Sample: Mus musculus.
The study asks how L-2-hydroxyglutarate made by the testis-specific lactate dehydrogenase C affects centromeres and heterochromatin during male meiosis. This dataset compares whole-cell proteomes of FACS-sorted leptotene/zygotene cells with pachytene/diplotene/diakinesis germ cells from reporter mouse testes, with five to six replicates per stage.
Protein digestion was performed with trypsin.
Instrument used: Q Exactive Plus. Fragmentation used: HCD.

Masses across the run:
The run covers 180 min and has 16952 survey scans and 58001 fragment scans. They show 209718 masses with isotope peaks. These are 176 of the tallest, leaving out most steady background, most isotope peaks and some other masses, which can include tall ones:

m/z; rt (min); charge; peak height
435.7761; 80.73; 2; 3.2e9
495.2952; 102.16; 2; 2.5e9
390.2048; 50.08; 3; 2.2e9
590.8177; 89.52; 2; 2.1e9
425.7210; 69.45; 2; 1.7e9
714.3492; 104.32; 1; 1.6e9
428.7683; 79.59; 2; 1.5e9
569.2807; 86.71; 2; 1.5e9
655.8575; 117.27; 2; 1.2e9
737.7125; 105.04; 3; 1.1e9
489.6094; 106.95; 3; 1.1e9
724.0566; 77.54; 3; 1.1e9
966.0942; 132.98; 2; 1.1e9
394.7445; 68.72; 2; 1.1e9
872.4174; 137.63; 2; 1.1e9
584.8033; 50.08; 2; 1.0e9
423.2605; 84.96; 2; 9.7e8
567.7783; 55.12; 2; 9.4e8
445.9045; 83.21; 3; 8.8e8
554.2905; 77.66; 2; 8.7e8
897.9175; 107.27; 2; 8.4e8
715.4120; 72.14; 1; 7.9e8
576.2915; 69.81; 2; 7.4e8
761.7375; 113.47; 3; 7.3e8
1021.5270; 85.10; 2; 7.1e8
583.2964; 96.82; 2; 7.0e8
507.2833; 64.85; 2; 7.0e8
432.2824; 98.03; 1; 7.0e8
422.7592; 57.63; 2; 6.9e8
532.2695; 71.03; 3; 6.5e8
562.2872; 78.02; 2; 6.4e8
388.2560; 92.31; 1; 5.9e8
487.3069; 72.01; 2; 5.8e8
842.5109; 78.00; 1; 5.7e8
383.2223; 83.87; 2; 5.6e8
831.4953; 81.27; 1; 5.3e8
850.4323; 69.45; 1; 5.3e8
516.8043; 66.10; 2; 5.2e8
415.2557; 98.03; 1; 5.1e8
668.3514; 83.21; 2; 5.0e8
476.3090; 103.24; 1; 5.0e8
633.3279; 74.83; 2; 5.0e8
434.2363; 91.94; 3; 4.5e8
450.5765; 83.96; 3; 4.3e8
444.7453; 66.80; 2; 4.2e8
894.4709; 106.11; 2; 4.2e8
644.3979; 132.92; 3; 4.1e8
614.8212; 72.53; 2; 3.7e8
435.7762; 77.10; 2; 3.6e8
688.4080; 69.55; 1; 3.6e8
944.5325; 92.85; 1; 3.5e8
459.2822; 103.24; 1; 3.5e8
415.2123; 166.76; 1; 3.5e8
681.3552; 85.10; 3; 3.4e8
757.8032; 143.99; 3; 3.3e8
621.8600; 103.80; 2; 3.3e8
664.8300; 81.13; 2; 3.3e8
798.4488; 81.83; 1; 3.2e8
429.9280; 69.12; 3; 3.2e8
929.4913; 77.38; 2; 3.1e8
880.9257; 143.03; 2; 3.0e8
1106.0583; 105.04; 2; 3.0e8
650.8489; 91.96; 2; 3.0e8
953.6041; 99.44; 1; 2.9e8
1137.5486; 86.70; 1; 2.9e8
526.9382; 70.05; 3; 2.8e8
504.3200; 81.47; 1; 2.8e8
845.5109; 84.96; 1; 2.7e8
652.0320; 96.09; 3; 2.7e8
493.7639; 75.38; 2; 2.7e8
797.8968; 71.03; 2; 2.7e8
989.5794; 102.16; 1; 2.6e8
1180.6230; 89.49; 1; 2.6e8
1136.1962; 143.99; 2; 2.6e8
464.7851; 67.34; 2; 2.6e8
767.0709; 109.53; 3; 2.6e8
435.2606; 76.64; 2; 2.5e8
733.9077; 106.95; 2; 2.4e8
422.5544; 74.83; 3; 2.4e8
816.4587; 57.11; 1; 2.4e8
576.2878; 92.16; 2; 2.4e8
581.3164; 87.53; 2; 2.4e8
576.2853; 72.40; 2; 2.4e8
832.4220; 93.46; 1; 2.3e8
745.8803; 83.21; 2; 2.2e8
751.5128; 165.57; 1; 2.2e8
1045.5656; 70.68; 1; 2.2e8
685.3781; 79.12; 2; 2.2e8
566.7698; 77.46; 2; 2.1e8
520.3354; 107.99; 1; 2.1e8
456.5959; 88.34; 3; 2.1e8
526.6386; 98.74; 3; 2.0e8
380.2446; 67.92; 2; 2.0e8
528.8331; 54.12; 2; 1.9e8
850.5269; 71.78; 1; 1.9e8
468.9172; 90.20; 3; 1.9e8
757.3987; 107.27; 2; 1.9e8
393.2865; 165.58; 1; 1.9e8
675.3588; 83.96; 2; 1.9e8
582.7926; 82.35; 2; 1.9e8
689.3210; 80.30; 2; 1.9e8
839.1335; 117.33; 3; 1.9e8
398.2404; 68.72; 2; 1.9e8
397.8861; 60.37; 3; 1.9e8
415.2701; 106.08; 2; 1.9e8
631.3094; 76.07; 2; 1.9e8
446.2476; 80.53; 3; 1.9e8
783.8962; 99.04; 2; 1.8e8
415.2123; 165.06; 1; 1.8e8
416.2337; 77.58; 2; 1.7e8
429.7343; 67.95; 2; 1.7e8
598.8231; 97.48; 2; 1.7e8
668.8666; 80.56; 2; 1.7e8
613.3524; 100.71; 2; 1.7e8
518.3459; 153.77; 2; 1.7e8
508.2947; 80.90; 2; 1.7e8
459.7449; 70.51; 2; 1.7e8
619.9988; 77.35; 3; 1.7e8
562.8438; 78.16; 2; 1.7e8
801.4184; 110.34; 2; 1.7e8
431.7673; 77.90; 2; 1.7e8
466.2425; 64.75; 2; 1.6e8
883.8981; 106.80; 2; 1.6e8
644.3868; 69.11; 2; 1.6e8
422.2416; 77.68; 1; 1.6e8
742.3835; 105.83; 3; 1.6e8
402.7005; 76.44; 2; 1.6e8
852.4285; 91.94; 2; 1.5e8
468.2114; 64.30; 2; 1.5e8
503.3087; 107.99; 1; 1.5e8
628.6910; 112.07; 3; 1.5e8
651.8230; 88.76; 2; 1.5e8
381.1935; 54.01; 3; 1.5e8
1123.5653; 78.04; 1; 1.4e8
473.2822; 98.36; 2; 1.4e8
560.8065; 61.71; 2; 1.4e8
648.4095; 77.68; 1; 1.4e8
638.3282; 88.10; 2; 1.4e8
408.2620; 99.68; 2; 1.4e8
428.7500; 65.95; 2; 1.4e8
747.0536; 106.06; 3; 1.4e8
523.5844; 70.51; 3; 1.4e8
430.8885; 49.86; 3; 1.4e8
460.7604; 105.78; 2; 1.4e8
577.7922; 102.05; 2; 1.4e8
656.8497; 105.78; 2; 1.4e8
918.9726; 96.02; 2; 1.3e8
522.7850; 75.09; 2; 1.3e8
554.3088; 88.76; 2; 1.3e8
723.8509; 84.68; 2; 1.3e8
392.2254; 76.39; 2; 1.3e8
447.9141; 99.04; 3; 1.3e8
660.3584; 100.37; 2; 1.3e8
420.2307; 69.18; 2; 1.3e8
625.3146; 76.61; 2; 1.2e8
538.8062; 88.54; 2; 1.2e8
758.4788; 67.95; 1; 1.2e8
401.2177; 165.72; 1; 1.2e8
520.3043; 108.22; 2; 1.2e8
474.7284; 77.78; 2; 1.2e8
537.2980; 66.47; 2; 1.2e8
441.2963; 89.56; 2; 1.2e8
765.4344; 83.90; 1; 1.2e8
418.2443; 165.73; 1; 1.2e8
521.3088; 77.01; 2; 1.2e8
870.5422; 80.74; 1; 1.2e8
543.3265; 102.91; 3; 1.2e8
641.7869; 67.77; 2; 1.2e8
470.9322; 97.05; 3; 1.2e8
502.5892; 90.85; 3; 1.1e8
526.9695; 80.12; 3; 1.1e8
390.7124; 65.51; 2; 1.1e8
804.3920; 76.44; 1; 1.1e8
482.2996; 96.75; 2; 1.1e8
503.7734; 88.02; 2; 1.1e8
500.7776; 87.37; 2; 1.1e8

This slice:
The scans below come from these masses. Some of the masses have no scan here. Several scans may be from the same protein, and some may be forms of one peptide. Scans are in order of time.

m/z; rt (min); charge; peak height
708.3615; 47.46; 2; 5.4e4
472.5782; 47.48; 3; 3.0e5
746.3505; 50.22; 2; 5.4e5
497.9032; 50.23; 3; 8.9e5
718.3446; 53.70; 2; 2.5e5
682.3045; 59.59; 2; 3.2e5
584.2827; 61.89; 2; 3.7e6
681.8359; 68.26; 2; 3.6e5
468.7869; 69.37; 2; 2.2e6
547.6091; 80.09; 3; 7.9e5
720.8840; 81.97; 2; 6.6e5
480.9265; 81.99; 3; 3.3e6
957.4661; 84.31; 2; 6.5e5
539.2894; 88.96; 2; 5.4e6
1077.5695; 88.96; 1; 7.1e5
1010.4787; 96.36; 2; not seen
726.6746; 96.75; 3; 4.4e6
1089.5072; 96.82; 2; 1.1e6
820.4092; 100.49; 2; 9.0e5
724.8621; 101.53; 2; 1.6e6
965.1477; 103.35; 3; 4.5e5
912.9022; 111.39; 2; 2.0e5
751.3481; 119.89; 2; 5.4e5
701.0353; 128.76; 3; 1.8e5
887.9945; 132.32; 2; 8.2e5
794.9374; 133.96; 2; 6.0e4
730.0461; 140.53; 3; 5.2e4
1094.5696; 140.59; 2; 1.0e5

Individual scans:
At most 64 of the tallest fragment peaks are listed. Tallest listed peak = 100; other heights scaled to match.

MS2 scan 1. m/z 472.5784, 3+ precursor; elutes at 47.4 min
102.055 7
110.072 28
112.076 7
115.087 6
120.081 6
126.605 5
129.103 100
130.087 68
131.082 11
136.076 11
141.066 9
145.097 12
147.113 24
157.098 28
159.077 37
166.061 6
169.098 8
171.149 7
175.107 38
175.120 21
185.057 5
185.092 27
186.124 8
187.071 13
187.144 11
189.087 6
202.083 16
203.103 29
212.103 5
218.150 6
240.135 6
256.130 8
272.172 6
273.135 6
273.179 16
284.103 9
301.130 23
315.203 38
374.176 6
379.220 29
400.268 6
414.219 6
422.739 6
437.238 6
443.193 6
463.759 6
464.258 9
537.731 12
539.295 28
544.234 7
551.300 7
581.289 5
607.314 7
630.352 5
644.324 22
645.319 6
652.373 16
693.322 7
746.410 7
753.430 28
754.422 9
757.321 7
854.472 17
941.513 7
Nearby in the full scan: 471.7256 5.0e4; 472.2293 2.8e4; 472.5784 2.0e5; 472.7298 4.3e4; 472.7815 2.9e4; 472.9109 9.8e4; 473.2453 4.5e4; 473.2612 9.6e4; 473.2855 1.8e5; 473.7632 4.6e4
Sequence: TTASNSTTISHPAK
Estimated probability: 0.99
Ions assigned: {"147.113": "y1", "218.150": "y2", "315.203": "y3", "539.295": "y5", "652.373": "y6", "753.430": "y7", "854.472": "y8", "941.513": "y9", "607.314": "y12(2+)", "203.103": "b2", "129.103": "y1-H2O", "130.087": "y1-NH3", "185.092": "b2-H2O", "256.130": "b3-H2O", "544.234": "b6-H2O", "175.107": "a2", "110.072": "H immonium"}

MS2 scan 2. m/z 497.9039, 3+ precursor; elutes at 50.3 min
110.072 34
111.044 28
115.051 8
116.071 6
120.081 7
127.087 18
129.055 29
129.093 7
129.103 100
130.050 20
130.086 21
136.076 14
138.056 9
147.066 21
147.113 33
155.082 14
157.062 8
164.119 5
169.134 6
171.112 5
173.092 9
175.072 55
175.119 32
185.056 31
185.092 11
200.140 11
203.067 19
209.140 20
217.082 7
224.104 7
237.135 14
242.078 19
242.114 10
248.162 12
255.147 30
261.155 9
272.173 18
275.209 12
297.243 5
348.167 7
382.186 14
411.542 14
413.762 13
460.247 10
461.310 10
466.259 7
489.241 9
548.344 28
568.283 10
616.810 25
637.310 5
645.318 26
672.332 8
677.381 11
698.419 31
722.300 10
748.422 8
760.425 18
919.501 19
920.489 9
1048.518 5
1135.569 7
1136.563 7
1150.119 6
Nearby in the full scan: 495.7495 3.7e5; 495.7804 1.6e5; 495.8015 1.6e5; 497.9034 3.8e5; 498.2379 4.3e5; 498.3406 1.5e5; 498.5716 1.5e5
Sequence: DSGPSEGNAESSVKK
Estimated probability: 0.99
Ions assigned: {"147.113": "y1", "275.209": "y2", "461.310": "y4", "548.344": "y5", "677.381": "y6", "748.422": "y7", "919.501": "y9", "460.247": "y9(2+)", "1048.518": "y10", "1135.569": "y11", "568.283": "y11(2+)", "616.810": "y12(2+)", "411.542": "y12(3+)", "645.318": "y13(2+)", "203.067": "b2", "129.103": "y1-H2O", "130.086": "y1-NH3", "185.056": "b2-H2O", "242.078": "b3-H2O", "175.072": "a2", "224.104": "int SGP-H2O", "242.114": "int SGP", "1136.563": "y11 isotope"}

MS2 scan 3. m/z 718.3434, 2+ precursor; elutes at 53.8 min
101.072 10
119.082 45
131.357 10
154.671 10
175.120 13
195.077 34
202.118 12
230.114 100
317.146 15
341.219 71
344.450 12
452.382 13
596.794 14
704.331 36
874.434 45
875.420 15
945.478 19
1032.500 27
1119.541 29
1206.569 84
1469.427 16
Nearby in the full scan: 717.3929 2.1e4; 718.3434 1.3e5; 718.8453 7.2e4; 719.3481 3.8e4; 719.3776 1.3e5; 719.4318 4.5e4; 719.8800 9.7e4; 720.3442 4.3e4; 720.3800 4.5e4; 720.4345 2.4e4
Sequence: TQSSSAGLSQENAR
Estimated probability: 0.99
Ions assigned: {"175.120": "y1", "704.331": "y6", "874.434": "y8", "945.478": "y9", "1032.500": "y10", "1119.541": "y11", "1206.569": "y12", "230.114": "b2", "317.146": "b3", "202.118": "a2", "101.072": "Q immonium"}

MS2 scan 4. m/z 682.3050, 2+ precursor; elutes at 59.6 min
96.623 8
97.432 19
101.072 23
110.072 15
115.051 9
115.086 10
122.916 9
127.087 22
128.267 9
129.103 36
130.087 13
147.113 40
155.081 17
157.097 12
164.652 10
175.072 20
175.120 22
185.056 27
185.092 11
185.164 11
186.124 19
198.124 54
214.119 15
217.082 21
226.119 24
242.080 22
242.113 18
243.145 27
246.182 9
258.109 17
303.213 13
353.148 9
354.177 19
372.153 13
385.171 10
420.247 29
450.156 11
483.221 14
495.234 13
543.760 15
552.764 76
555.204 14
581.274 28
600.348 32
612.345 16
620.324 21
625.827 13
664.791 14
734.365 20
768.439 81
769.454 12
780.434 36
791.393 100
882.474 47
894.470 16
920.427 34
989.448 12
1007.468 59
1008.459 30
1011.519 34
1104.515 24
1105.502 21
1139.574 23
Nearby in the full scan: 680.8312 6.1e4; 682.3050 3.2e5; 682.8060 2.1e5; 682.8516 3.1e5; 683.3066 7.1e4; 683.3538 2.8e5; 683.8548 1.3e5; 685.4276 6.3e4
Against scan 2, the neutral mass is about 128.09 Da lighter. Shared peaks include that scan's y1. Shifted by that mass: scan 2's y5 to 420.247 (y4 here), y7 to 620.324 (y6 here), y9 to 791.393 (y8 here), y10 to 920.427 (y9 here), y11 to 1007.468 (y10 here).
Sequence: DSGPSEGNAESSVK
Estimated probability: 0.99
Ions assigned: {"147.113": "y1", "246.182": "y2", "420.247": "y4", "620.324": "y6", "734.365": "y7", "791.393": "y8", "920.427": "y9", "1007.468": "y10", "1104.515": "y11", "552.764": "y11(2+)", "581.274": "y12(2+)", "129.103": "y1-H2O", "130.087": "y1-NH3", "989.448": "y10-H2O", "495.234": "y10-H2O(2+)", "543.760": "y11-H2O(2+)", "185.056": "b2-H2O", "242.080": "b3-H2O", "555.204": "b6-H2O", "175.072": "a2", "242.113": "int SGP", "372.153": "int EGNA"}

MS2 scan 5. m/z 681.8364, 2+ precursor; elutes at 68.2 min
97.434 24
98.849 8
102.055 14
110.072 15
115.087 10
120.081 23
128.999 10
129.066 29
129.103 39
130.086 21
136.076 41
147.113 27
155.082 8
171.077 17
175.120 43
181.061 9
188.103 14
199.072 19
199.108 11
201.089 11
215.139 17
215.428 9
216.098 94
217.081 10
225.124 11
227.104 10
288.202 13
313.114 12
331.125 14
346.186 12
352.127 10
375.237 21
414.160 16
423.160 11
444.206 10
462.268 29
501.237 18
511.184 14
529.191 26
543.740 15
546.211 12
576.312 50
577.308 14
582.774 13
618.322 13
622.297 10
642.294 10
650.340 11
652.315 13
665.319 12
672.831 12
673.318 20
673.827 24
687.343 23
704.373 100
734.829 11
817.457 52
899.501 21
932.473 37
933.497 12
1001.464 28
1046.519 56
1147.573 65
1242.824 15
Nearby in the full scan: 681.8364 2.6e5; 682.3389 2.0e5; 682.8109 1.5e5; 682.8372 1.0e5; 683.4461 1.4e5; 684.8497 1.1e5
Sequence: TNTNDIQNSSLR
Estimated probability: 0.99
Ions assigned: {"175.120": "y1", "288.202": "y2", "375.237": "y3", "462.268": "y4", "576.312": "y5", "704.373": "y6", "817.457": "y7", "932.473": "y8", "1046.519": "y9", "1147.573": "y10", "216.098": "b2", "546.211": "b5", "687.343": "y6-NH3", "622.297": "y11-H2O(2+)", "199.072": "b2-NH3", "414.160": "b4-NH3", "529.191": "b5-NH3", "188.103": "a2", "672.831": "prec-H2O(2+)", "673.318": "prec-NH3(2+)", "313.114": "int TND-H2O", "331.125": "int TND"}

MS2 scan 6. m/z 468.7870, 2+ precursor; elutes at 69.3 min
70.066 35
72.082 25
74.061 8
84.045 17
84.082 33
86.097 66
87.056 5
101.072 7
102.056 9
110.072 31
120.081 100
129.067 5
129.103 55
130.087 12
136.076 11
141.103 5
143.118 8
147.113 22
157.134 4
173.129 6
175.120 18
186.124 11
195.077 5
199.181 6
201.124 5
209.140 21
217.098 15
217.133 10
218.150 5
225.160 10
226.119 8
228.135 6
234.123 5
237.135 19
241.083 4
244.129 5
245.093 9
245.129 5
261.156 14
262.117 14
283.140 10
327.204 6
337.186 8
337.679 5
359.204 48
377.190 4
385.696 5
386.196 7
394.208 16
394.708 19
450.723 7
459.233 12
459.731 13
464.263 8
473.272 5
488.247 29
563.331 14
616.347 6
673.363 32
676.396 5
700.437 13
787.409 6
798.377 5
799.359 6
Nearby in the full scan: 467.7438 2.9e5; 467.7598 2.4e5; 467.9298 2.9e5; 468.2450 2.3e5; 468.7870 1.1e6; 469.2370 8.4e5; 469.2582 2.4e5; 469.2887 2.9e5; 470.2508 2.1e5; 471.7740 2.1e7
Sequence: HVLNVLNK
Estimated probability: 0.99
Ions assigned: {"147.113": "y1", "261.156": "y2", "700.437": "y6", "237.135": "b2", "464.263": "b4", "563.331": "b5", "129.103": "y1-H2O", "130.087": "y1-NH3", "244.129": "y2-NH3", "209.140": "a2", "327.204": "int VLN", "72.082": "V immonium", "84.082": "K-NH3 immonium", "86.097": "L/I immonium", "87.056": "N immonium", "110.072": "H immonium"}

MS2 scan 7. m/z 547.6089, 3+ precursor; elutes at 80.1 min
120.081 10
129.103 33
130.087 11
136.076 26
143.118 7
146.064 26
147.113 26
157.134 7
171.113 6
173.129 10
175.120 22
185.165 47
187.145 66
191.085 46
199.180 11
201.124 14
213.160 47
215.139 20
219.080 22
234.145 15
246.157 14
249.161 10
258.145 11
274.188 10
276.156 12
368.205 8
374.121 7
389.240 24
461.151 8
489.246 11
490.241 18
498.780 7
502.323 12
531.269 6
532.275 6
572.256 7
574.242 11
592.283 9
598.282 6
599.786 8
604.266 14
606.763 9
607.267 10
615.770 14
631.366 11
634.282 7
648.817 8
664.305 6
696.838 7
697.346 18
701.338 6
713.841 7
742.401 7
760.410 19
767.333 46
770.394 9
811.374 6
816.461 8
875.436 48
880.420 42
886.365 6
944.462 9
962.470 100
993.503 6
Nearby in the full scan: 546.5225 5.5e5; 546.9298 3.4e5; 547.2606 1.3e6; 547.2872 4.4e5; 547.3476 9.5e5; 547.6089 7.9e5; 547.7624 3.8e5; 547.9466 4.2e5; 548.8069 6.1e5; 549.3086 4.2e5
Sequence: TLVEANNEHMVEVR
Estimated probability: 0.90
Ions assigned: {"175.120": "y1", "274.188": "y2", "770.394": "y6", "599.786": "y10(2+)", "664.305": "y11(2+)", "713.841": "y12(2+)", "215.139": "b2", "187.145": "a2"}
Probable co-eluting peptide: MSDEEILEK, 2+, precursor 547.26. Ions: y1 147.113, b2 219.080, y2 276.156, y3 389.240, y4 502.323, y5 631.366, y6 760.410, y7 875.436, y8 962.470

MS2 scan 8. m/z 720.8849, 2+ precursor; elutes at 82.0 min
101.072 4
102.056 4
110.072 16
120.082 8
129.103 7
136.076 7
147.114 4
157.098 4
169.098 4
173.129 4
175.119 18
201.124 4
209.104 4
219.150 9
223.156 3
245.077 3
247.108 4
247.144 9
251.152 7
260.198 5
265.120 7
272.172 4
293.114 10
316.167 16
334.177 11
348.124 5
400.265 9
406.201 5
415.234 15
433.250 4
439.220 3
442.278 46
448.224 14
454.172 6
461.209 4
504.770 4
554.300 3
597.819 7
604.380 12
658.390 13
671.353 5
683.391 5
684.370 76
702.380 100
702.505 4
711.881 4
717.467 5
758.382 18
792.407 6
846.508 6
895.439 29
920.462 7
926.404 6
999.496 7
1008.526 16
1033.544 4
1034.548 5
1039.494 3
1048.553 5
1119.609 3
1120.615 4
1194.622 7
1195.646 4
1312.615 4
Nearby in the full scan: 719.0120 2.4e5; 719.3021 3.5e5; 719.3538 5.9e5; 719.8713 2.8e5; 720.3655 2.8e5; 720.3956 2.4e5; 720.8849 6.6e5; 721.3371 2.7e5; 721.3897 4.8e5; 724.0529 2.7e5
Sequence: VFSVIHSNDPVAR
Estimated probability: 0.99
Ions assigned: {"175.119": "y1", "442.278": "y4", "671.353": "y6", "758.382": "y7", "895.439": "y8", "448.224": "y8(2+)", "1008.526": "y9", "504.770": "y9(2+)", "554.300": "y10(2+)", "1194.622": "y11", "597.819": "y11(2+)", "247.144": "b2", "334.177": "b3", "433.250": "b4", "683.391": "b6", "999.496": "b9", "439.220": "y8-H2O(2+)", "316.167": "b3-H2O", "415.234": "b4-H2O", "219.150": "a2", "711.881": "prec-H2O(2+)", "223.156": "int IH-CO", "251.152": "int IH", "454.172": "int HSND", "110.072": "H immonium", "120.082": "F immonium"}

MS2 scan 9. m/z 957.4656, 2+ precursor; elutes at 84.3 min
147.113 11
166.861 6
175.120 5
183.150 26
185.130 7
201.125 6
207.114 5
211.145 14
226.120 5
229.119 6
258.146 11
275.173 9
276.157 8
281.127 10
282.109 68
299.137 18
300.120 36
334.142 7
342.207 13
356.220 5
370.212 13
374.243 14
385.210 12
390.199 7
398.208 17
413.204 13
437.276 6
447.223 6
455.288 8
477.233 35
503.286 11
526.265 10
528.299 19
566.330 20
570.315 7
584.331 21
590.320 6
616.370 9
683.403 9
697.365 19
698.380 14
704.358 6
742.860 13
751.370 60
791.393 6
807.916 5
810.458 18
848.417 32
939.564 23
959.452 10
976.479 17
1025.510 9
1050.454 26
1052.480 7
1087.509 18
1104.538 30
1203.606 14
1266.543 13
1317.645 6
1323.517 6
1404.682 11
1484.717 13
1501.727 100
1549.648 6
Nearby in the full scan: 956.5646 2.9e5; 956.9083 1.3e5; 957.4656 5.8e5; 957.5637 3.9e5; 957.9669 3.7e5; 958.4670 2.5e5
Sequence: DSPLPSNVQQGSNISNEK
Estimated probability: 0.99
Ions assigned: {"147.113": "y1", "276.157": "y2", "390.199": "y3", "477.233": "y4", "590.320": "y5", "704.358": "y6", "791.393": "y7", "848.417": "y8", "976.479": "y9", "1104.538": "y10", "1203.606": "y11", "1317.645": "y12", "1404.682": "y13", "1501.727": "y14", "751.370": "y14(2+)", "807.916": "y15(2+)", "300.120": "b3", "413.204": "b4", "258.146": "y2-H2O", "959.452": "y9-NH3", "1087.509": "y10-NH3", "1484.717": "y14-NH3", "742.860": "y14-NH3(2+)", "282.109": "b3-H2O", "385.210": "a4", "183.150": "int PL-CO", "201.125": "int IS", "211.145": "int PL", "281.127": "int PSN-H2O", "299.137": "int PSN", "398.208": "int PSNV", "526.265": "int PSNVQ"}

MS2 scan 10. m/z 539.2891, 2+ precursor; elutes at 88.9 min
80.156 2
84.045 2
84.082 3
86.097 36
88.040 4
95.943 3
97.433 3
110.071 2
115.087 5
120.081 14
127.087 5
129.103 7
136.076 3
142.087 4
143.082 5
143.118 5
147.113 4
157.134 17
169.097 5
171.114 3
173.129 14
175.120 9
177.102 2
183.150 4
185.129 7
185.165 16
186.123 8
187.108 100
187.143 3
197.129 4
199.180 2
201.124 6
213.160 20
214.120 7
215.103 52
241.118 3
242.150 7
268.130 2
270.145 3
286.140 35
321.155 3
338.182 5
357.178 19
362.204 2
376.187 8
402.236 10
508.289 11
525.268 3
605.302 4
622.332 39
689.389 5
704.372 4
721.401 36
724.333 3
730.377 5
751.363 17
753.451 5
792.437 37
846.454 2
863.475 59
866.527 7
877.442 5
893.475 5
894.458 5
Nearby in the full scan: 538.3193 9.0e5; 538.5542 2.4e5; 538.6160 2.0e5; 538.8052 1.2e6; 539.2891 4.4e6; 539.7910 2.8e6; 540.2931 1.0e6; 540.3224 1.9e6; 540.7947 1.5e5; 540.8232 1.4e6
Sequence: DVAAVNGLYR
Estimated probability: 0.99
Ions assigned: {"175.120": "y1", "338.182": "y2", "508.289": "y4", "622.332": "y5", "721.401": "y6", "792.437": "y7", "863.475": "y8", "215.103": "b2", "286.140": "b3", "357.178": "b4", "321.155": "y2-NH3", "605.302": "y5-NH3", "704.372": "y6-NH3", "846.454": "y8-NH3", "268.130": "b3-H2O", "88.040": "a1", "187.108": "a2", "115.087": "int AA-CO", "143.082": "int AA", "143.118": "int VA-CO", "171.114": "int VA", "186.123": "int VN-CO", "214.120": "int VN", "242.150": "int VAA", "86.097": "L/I immonium", "136.076": "Y immonium"}

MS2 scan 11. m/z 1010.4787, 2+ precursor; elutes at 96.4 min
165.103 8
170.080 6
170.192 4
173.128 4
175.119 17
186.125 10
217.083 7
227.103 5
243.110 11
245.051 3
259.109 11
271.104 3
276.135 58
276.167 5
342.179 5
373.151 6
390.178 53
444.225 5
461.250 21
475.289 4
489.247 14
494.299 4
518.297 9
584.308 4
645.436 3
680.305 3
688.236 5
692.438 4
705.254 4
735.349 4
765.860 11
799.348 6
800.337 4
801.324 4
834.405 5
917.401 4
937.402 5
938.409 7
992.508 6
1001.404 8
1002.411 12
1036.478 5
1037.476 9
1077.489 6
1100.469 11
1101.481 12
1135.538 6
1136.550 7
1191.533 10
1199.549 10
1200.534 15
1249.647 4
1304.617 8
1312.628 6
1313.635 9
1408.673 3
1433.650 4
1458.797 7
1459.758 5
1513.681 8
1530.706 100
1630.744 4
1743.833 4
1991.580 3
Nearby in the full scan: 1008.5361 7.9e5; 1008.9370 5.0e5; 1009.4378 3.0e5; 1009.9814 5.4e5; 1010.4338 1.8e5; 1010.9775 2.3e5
Sequence: FQNVPELNNENSDELTR selected as M+1
Estimated probability: 0.99
Ions assigned: {"175.119": "y1", "276.167": "y2", "518.297": "y4", "834.405": "y7", "1077.489": "y9", "1191.533": "y10", "1304.617": "y11", "1433.650": "y12", "1530.706": "y13", "765.860": "y13(2+)", "1743.833": "y15", "276.135": "b2", "390.178": "b3", "489.247": "b4", "1513.681": "y13-NH3", "259.109": "b2-NH3", "373.151": "b3-NH3", "461.250": "a4", "227.103": "int PE", "243.110": "int QN", "342.179": "int QNV"}

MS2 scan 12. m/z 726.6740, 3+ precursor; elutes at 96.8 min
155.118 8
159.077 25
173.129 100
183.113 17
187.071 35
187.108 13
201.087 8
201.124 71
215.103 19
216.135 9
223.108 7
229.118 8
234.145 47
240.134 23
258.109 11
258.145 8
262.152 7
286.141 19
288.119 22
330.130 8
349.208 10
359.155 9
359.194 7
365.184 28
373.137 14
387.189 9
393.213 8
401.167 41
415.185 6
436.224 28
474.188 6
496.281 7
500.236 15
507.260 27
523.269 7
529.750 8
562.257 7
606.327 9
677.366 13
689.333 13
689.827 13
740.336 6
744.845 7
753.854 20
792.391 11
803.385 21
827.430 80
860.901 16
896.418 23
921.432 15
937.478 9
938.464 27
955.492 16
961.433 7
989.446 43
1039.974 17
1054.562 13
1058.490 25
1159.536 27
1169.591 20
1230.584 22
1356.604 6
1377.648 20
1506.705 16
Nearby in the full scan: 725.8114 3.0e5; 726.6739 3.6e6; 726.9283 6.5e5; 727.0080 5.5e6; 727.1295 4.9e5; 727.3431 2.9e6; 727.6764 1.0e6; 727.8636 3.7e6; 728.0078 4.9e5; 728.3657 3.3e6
Sequence: VTGEADVEFATHEDAVAAMSK
Estimated probability: 0.99
Ions assigned: {"234.145": "y2", "365.184": "y3", "436.224": "y4", "507.260": "y5", "606.327": "y6", "677.366": "y7", "792.391": "y8", "921.432": "y9", "1058.490": "y10", "529.750": "y10(2+)", "1159.536": "y11", "1230.584": "y12", "1377.648": "y13", "689.333": "y13(2+)", "1506.705": "y14", "753.854": "y14(2+)", "803.385": "y15(2+)", "860.901": "y16(2+)", "896.418": "y17(2+)", "989.446": "y19(2+)", "1039.974": "y20(2+)", "201.124": "b2", "258.145": "b3", "387.189": "b4", "216.135": "y2-H2O", "744.845": "y14-H2O(2+)", "183.113": "b2-H2O", "240.134": "b3-H2O", "173.129": "a2", "359.194": "a4", "159.077": "int TG", "187.071": "int GE", "187.108": "int DV-CO", "201.087": "int EA", "215.103": "int DV", "229.118": "int VE", "258.109": "int GEA", "286.141": "int ADV", "288.119": "int TGE", "359.155": "int TGEA", "373.137": "int GEAD", "415.185": "int EADV"}

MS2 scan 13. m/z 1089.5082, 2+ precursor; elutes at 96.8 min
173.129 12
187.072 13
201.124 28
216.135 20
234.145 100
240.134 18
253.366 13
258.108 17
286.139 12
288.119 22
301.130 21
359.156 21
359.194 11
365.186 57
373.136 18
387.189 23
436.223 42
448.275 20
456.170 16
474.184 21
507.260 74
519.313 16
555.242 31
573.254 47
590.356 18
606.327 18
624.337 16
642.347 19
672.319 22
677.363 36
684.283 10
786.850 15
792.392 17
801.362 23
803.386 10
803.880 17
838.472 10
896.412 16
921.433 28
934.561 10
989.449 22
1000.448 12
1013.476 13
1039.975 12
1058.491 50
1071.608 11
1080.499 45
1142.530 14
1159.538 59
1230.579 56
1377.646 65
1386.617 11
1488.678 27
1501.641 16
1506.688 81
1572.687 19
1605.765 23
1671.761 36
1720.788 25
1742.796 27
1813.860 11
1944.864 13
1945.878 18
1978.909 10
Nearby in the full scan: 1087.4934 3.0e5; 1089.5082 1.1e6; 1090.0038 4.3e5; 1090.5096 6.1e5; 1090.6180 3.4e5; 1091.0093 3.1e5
The same neutral mass as scan 12, in a different charge state and at about the same time. Shared peaks include scan 12's y11, y12, y13, y14, y15(2+), y17(2+), y19(2+) and y20(2+).
Sequence: VTGEADVEFATHEDAVAAMSK
Estimated probability: 0.99
Ions assigned: {"234.145": "y2", "365.186": "y3", "436.223": "y4", "507.260": "y5", "606.327": "y6", "677.363": "y7", "792.392": "y8", "921.433": "y9", "1058.491": "y10", "1159.538": "y11", "1230.579": "y12", "1377.646": "y13", "1506.688": "y14", "1605.765": "y15", "803.386": "y15(2+)", "1720.788": "y16", "896.412": "y17(2+)", "989.449": "y19(2+)", "1039.975": "y20(2+)", "201.124": "b2", "387.189": "b4", "573.254": "b6", "672.319": "b7", "801.362": "b8", "1386.617": "b13", "1501.641": "b14", "1572.687": "b15", "786.850": "b15(2+)", "1671.761": "b16", "1742.796": "b17", "1944.864": "b19", "216.135": "y2-H2O", "1142.530": "y11-NH3", "1488.678": "y14-H2O", "240.134": "b3-H2O", "555.242": "b6-H2O", "173.129": "a2", "359.194": "a4", "1080.499": "prec-H2O(2+)", "187.072": "int GE", "258.108": "int GEA", "286.139": "int ADV", "288.119": "int TGE", "359.156": "int TGEA", "373.136": "int GEAD", "803.880": "y15(2+) isotope", "1945.878": "b19 isotope"}

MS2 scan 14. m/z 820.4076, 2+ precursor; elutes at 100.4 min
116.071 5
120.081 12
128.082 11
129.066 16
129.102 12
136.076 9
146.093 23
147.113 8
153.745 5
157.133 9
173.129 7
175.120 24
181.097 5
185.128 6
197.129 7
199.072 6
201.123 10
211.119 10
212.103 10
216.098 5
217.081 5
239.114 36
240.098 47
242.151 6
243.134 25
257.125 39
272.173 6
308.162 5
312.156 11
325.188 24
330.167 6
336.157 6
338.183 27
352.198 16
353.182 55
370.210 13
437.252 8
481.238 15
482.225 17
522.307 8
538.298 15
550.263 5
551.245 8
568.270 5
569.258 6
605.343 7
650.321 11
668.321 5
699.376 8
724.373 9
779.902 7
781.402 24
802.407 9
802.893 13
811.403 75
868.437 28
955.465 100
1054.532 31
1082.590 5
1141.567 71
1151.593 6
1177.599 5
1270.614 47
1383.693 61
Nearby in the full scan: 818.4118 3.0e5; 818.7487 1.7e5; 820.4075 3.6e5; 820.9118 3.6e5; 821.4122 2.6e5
Sequence: QQLESVSSGWTVYR
Estimated probability: 0.99
Ions assigned: {"175.120": "y1", "338.183": "y2", "437.252": "y3", "538.298": "y4", "724.373": "y5", "781.402": "y6", "868.437": "y7", "955.465": "y8", "1054.532": "y9", "1141.567": "y10", "1270.614": "y11", "1383.693": "y12", "257.125": "b2", "370.210": "b3", "239.114": "b2-H2O", "240.098": "b2-NH3", "352.198": "b3-H2O", "353.182": "b3-NH3", "481.238": "b4-H2O", "482.225": "b4-NH3", "568.270": "b5-H2O", "569.258": "b5-NH3", "668.321": "b6-NH3", "811.403": "prec-H2O(2+)", "173.129": "int TV-CO", "199.072": "int ES-H2O", "201.123": "int TV", "217.081": "int ES", "242.151": "int QL", "243.134": "int LE", "312.156": "int LES-H2O", "330.167": "int LES", "550.263": "int WTVY", "136.076": "Y immonium"}

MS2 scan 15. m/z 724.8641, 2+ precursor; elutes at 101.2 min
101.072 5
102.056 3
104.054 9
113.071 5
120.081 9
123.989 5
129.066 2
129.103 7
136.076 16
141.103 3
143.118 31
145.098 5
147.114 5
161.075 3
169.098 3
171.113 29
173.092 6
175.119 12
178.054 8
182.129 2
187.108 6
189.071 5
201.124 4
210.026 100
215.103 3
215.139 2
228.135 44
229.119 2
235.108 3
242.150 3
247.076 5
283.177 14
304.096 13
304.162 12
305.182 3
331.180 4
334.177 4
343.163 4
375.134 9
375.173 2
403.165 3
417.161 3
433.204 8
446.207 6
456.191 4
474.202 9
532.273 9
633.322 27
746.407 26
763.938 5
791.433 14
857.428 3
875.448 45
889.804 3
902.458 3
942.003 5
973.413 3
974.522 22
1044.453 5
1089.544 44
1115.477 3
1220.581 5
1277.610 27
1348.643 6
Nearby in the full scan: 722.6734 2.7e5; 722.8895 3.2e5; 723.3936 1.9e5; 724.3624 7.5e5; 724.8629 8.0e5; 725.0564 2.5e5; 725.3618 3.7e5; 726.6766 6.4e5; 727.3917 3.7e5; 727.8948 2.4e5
Sequence: VAGMDVELTVEER selected as M+1
Estimated probability: 0.90
Ions assigned: {"175.119": "y1", "304.162": "y2", "433.204": "y3", "532.273": "y4", "633.322": "y5", "746.407": "y6", "875.448": "y7", "974.522": "y8", "1089.544": "y9", "1220.581": "y10", "1277.610": "y11", "1348.643": "y12", "171.113": "b2", "228.135": "b3", "474.202": "b5", "456.191": "b5-H2O", "143.118": "a2", "446.207": "a5", "101.072": "int AG-CO", "129.066": "int AG", "161.075": "int GM-CO", "187.108": "int DV-CO", "189.071": "int GM", "201.124": "int TV", "215.103": "int DV", "215.139": "int LT", "229.119": "int VE", "247.076": "int MD", "304.096": "int GMD", "375.134": "int AGMD", "403.165": "int GMDV", "102.056": "E immonium", "104.054": "M immonium"}

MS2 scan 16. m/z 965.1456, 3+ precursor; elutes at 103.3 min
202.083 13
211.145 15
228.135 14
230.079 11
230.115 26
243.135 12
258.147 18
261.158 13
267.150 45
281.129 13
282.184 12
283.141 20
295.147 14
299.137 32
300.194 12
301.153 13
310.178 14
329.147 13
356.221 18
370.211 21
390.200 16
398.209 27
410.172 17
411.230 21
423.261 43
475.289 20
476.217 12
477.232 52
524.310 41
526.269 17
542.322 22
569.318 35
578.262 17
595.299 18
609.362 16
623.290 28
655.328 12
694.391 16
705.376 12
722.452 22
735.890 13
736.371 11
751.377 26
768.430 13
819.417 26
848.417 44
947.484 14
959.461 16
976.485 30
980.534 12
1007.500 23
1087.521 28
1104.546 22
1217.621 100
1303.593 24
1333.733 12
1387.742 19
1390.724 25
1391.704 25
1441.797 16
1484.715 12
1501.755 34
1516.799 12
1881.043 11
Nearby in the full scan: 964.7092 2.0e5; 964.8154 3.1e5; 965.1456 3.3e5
Sequence: FFDNVINKDSPLPSNVQQGSNISNEK selected as M+2
Estimated probability: 0.50
Alternative assignments: FFDNVIN(deam)KDSPLPSNVQQGSNISNEK selected as M+1 (prob. 0.40)
Deamidation and a 13C precursor both add about 1 Da.
Ions assigned, taking the likeliest candidate: {"390.200": "y3", "477.232": "y4", "848.417": "y8", "976.485": "y9", "1104.546": "y10", "1501.755": "y14", "751.377": "y14(2+)", "295.147": "b2", "410.172": "b3", "623.290": "b5", "736.371": "b6", "1390.724": "b12", "258.147": "y2-H2O", "230.115": "y4-H2O(2+)", "959.461": "y9-NH3", "1087.521": "y10-NH3", "1484.715": "y14-NH3", "735.890": "b13-NH3(2+)", "267.150": "a2", "281.129": "int PSN-H2O", "283.141": "int SNV-H2O", "299.137": "int PSN", "301.153": "int SNV", "329.147": "int DNV", "398.209": "int PSNV", "476.217": "int FDNV", "526.269": "int PSNVQ"}

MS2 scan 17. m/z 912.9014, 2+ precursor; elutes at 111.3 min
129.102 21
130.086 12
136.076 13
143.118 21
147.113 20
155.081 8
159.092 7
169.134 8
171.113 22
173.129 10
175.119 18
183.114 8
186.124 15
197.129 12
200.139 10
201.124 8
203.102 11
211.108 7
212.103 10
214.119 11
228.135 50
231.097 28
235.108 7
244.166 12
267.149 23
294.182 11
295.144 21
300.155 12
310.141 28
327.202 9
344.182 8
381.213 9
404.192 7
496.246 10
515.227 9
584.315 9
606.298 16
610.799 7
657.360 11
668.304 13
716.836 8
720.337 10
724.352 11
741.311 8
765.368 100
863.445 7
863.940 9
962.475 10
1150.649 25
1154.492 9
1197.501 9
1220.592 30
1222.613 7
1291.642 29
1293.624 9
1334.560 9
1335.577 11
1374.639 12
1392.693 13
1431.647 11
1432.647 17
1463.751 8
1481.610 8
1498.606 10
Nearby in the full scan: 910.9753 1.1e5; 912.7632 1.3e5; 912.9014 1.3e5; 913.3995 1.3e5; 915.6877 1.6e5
Sequence: LNVDDNDWEDLDYAK
Estimated probability: 0.99
Ions assigned: {"147.113": "y1", "381.213": "y3", "496.246": "y4", "724.352": "y6", "1154.492": "y9", "1498.606": "y12", "228.135": "b2", "327.202": "b3", "129.102": "y1-H2O", "130.086": "y1-NH3", "201.124": "y2-NH3", "211.108": "b2-NH3", "200.139": "a2", "136.076": "Y immonium", "159.092": "W immonium"}

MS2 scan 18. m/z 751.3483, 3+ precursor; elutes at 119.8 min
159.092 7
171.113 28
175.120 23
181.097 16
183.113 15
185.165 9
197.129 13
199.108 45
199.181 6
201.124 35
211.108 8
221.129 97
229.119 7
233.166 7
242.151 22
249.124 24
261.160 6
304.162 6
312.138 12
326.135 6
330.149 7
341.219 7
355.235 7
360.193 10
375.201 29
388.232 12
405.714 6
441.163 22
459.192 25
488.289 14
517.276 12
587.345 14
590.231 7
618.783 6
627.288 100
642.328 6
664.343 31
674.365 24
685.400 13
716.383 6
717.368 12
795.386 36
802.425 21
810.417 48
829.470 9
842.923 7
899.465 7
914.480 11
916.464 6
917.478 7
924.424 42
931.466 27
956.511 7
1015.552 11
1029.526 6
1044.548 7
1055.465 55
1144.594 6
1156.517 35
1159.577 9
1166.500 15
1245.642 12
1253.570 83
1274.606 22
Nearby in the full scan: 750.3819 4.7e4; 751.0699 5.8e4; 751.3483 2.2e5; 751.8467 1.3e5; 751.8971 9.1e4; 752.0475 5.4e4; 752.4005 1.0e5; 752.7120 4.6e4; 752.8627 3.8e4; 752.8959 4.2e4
Sequence: not identified
Part of the spectrum fits: TGVTEWLEPLETK, 2+, precursor 751.90. Ions: y6 716.383, y7 829.470, y8 1015.552, y9 1144.594, y10 1245.642

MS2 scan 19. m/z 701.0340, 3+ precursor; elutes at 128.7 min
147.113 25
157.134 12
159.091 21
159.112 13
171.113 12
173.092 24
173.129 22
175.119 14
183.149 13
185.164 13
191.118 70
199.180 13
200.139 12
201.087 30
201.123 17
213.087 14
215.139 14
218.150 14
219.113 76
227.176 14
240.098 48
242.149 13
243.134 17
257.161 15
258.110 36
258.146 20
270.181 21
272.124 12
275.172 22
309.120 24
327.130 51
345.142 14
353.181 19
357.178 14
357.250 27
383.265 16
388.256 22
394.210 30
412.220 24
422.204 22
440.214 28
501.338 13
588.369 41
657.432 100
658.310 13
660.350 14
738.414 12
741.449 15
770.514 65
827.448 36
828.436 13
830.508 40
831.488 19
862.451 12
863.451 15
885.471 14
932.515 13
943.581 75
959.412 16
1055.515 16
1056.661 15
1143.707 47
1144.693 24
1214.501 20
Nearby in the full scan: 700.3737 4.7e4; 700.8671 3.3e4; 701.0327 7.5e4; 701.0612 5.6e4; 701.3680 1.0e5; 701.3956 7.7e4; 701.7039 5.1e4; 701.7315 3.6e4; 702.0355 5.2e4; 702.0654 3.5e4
Sequence: AEAKEEWDADSVLGVLLQK
Estimated probability: 0.99
Ions assigned: {"147.113": "y1", "275.172": "y2", "388.256": "y3", "501.338": "y4", "657.432": "y6", "770.514": "y7", "201.087": "b2", "272.124": "b3", "658.310": "b6", "959.412": "b8", "257.161": "y2-H2O", "258.146": "y2-NH3", "1214.501": "b11-H2O", "173.092": "a2", "270.181": "int VLG", "383.265": "int LGVL", "159.091": "W immonium"}

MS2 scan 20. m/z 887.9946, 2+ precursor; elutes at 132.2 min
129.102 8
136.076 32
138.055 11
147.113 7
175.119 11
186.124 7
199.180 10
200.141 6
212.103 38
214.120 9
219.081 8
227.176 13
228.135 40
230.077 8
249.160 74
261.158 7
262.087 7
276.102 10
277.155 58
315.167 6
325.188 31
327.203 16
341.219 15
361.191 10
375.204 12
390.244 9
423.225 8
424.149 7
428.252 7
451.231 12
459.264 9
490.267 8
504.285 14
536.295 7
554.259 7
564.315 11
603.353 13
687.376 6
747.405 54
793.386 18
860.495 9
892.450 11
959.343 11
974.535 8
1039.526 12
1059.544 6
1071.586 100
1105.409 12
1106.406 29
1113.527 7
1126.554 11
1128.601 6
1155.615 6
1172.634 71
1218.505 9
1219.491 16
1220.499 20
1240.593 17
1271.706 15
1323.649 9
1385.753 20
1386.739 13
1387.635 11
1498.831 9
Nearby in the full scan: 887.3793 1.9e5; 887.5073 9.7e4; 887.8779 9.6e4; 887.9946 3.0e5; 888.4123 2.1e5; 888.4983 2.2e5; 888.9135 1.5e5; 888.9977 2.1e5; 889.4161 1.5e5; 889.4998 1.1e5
Sequence: YILNVTPNLPNLFEK
Estimated probability: 0.99
Ions assigned: {"147.113": "y1", "423.225": "y3", "747.405": "y6", "860.495": "y7", "974.535": "y8", "1071.586": "y9", "536.295": "y9(2+)", "1172.634": "y10", "1271.706": "y11", "1385.753": "y12", "1498.831": "y13", "277.155": "b2", "390.244": "b3", "504.285": "b4", "603.353": "b5", "129.102": "y1-H2O", "1155.615": "y10-NH3", "687.376": "b6-NH3", "249.160": "a2", "186.124": "int NV-CO", "199.180": "int IL-CO", "200.141": "int LN-CO", "212.103": "int PN", "214.120": "int NV", "227.176": "int IL", "228.135": "int LN", "315.167": "int NVT", "325.188": "int PNL", "327.203": "int LNV", "341.219": "int ILN", "375.204": "int NLF", "428.252": "int LNVT", "136.076": "Y immonium"}

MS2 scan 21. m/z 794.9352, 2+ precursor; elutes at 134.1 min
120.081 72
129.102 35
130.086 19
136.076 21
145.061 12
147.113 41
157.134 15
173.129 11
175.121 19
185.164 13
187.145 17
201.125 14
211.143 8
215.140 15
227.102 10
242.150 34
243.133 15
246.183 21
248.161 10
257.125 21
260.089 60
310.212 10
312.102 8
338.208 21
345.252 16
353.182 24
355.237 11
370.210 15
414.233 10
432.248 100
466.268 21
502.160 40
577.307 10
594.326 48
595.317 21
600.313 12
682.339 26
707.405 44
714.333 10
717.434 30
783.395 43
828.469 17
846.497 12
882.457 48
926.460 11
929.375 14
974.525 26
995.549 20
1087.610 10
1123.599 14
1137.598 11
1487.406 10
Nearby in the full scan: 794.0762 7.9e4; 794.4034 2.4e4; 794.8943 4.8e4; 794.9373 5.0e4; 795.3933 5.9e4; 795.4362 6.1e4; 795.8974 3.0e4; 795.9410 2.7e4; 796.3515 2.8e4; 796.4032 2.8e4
Sequence: (pyro)-QLLQQLVTSYPSTK
Estimated probability: 0.99
Ions assigned: {"147.113": "y1", "248.161": "y2", "432.248": "y4", "595.317": "y5", "682.339": "y6", "783.395": "y7", "882.457": "y8", "995.549": "y9", "1123.599": "y10", "338.208": "b3", "466.268": "b4", "594.326": "b5", "707.405": "b6", "129.102": "y1-H2O", "130.086": "y1-NH3", "414.233": "y4-H2O", "577.307": "b5-NH3", "310.212": "a3", "173.129": "int VT-CO", "201.125": "int VT", "242.150": "int LQ", "257.125": "int QQ", "355.237": "int LLQ", "370.210": "int LQQ", "136.076": "Y immonium"}

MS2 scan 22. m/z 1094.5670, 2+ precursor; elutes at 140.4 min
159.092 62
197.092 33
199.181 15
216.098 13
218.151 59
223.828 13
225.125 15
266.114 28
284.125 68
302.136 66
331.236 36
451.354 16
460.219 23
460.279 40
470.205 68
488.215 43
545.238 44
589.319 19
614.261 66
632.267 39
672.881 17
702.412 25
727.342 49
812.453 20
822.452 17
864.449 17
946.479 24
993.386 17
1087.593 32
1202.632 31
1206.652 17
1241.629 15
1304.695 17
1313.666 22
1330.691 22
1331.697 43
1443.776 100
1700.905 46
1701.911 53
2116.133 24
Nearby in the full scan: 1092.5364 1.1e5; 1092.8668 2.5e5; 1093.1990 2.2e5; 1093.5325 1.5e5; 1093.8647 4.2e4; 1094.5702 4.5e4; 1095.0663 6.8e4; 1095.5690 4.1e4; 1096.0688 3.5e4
Sequence: (ac)-ATSWGSILQDEKQLEELAK
Estimated probability: 0.99
Ions assigned: {"218.151": "y2", "331.236": "y3", "460.279": "y4", "589.319": "y5", "702.412": "y6", "1087.593": "y9", "1202.632": "y10", "1330.691": "y11", "1443.776": "y12", "822.452": "y14(2+)", "1700.905": "y15", "302.136": "b3", "488.215": "b4", "545.238": "b5", "632.267": "b6", "812.453": "y7-H2O", "1313.666": "y11-NH3", "197.092": "b2-H2O", "284.125": "b3-H2O", "470.205": "b4-H2O", "614.261": "b6-H2O", "727.342": "b7-H2O", "460.219": "a4", "159.092": "W immonium", "1701.911": "y15 isotope"}

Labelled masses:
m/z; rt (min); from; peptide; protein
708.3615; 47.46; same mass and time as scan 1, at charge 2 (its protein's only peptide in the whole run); TTASNSTTISHPAK; Ubn1 (rests on one peptide)
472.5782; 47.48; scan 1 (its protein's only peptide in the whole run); TTASNSTTISHPAK; Ubn1 (rests on one peptide)
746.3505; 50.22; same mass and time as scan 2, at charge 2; DSGPSEGNAESSVKK; Tbc1d8b
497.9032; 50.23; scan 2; DSGPSEGNAESSVKK; Tbc1d8b
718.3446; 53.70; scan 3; TQSSSAGLSQENAR; Brwd1 (or a close relative)
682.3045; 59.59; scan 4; DSGPSEGNAESSVK; Tbc1d8b
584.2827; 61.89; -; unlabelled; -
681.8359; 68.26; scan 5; TNTNDIQNSSLR; Ccdc73
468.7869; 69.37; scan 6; HVLNVLNK; Gss
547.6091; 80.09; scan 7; TLVEANNEHMVEVR; Kdm6a
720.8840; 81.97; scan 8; VFSVIHSNDPVAR; Ints7
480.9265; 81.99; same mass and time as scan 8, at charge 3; VFSVIHSNDPVAR; Ints7
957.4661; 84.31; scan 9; DSPLPSNVQQGSNISNEK; Tbc1d8b
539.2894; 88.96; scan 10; DVAAVNGLYR; Emc10
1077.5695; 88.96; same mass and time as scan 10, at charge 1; DVAAVNGLYR; Emc10
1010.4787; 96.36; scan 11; FQNVPELNNENSDELTR selected as M+1; Ccdc73
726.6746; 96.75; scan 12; VTGEADVEFATHEDAVAAMSK; Hnrnph1
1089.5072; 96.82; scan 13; VTGEADVEFATHEDAVAAMSK; Hnrnph1
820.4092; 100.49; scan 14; QQLESVSSGWTVYR; Ints7
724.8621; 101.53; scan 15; VAGMDVELTVEER selected as M+1; Ywhae
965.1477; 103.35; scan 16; FFDNVINKDSPLPSNVQQGSNISNEK selected as M+2 (uncertain); Tbc1d8b
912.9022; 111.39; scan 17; LNVDDNDWEDLDYAK; Brwd1
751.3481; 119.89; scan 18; unlabelled; -
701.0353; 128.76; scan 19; AEAKEEWDADSVLGVLLQK; Dusp9
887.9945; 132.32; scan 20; YILNVTPNLPNLFEK; Dusp9
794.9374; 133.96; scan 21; (pyro)-QLLQQLVTSYPSTK; Ints7
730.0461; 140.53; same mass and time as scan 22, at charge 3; (ac)-ATSWGSILQDEKQLEELAK; Gss
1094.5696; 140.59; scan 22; (ac)-ATSWGSILQDEKQLEELAK; Gss

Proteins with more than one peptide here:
- Scans 2, 4, 9 and 16: 4 peptides of TBC1 domain family member 8B (Tbc1d8b, A3KGB4). These scans cover residues 708-733 and 1044-1058 of its 1114 residues.
- Scans 3 and 17: 2 peptides of Isoform B of Bromodomain and WD repeat-containing protein 1 (Brwd1, Q921C3-2). These scans cover residues 2032-2045 and 2201-2215 of its 2259 residues. 1 of the peptides could also come from a close relative.
- Scans 5 and 11: 2 peptides of Coiled-coil domain-containing protein 73 (Ccdc73, Q8CDM4). These scans cover residues 395-411 and 743-754 of its 1066 residues.
- Scans 6 and 22: 2 peptides of Glutathione synthetase (Gss, P51855). These scans cover residues 2-20 and 165-172 of its 474 residues.
- Scans 8, 14 and 21: 3 peptides of Integrator complex subunit 7 (Ints7, Q7TQK1). These scans cover residues 107-119, 216-229 and 515-528 of its 966 residues.
- Scans 19 and 20: 2 peptides of Dual specificity protein phosphatase (Dusp9, Q7TNL7). These scans cover residues 162-180 and 300-314 of its 452 residues.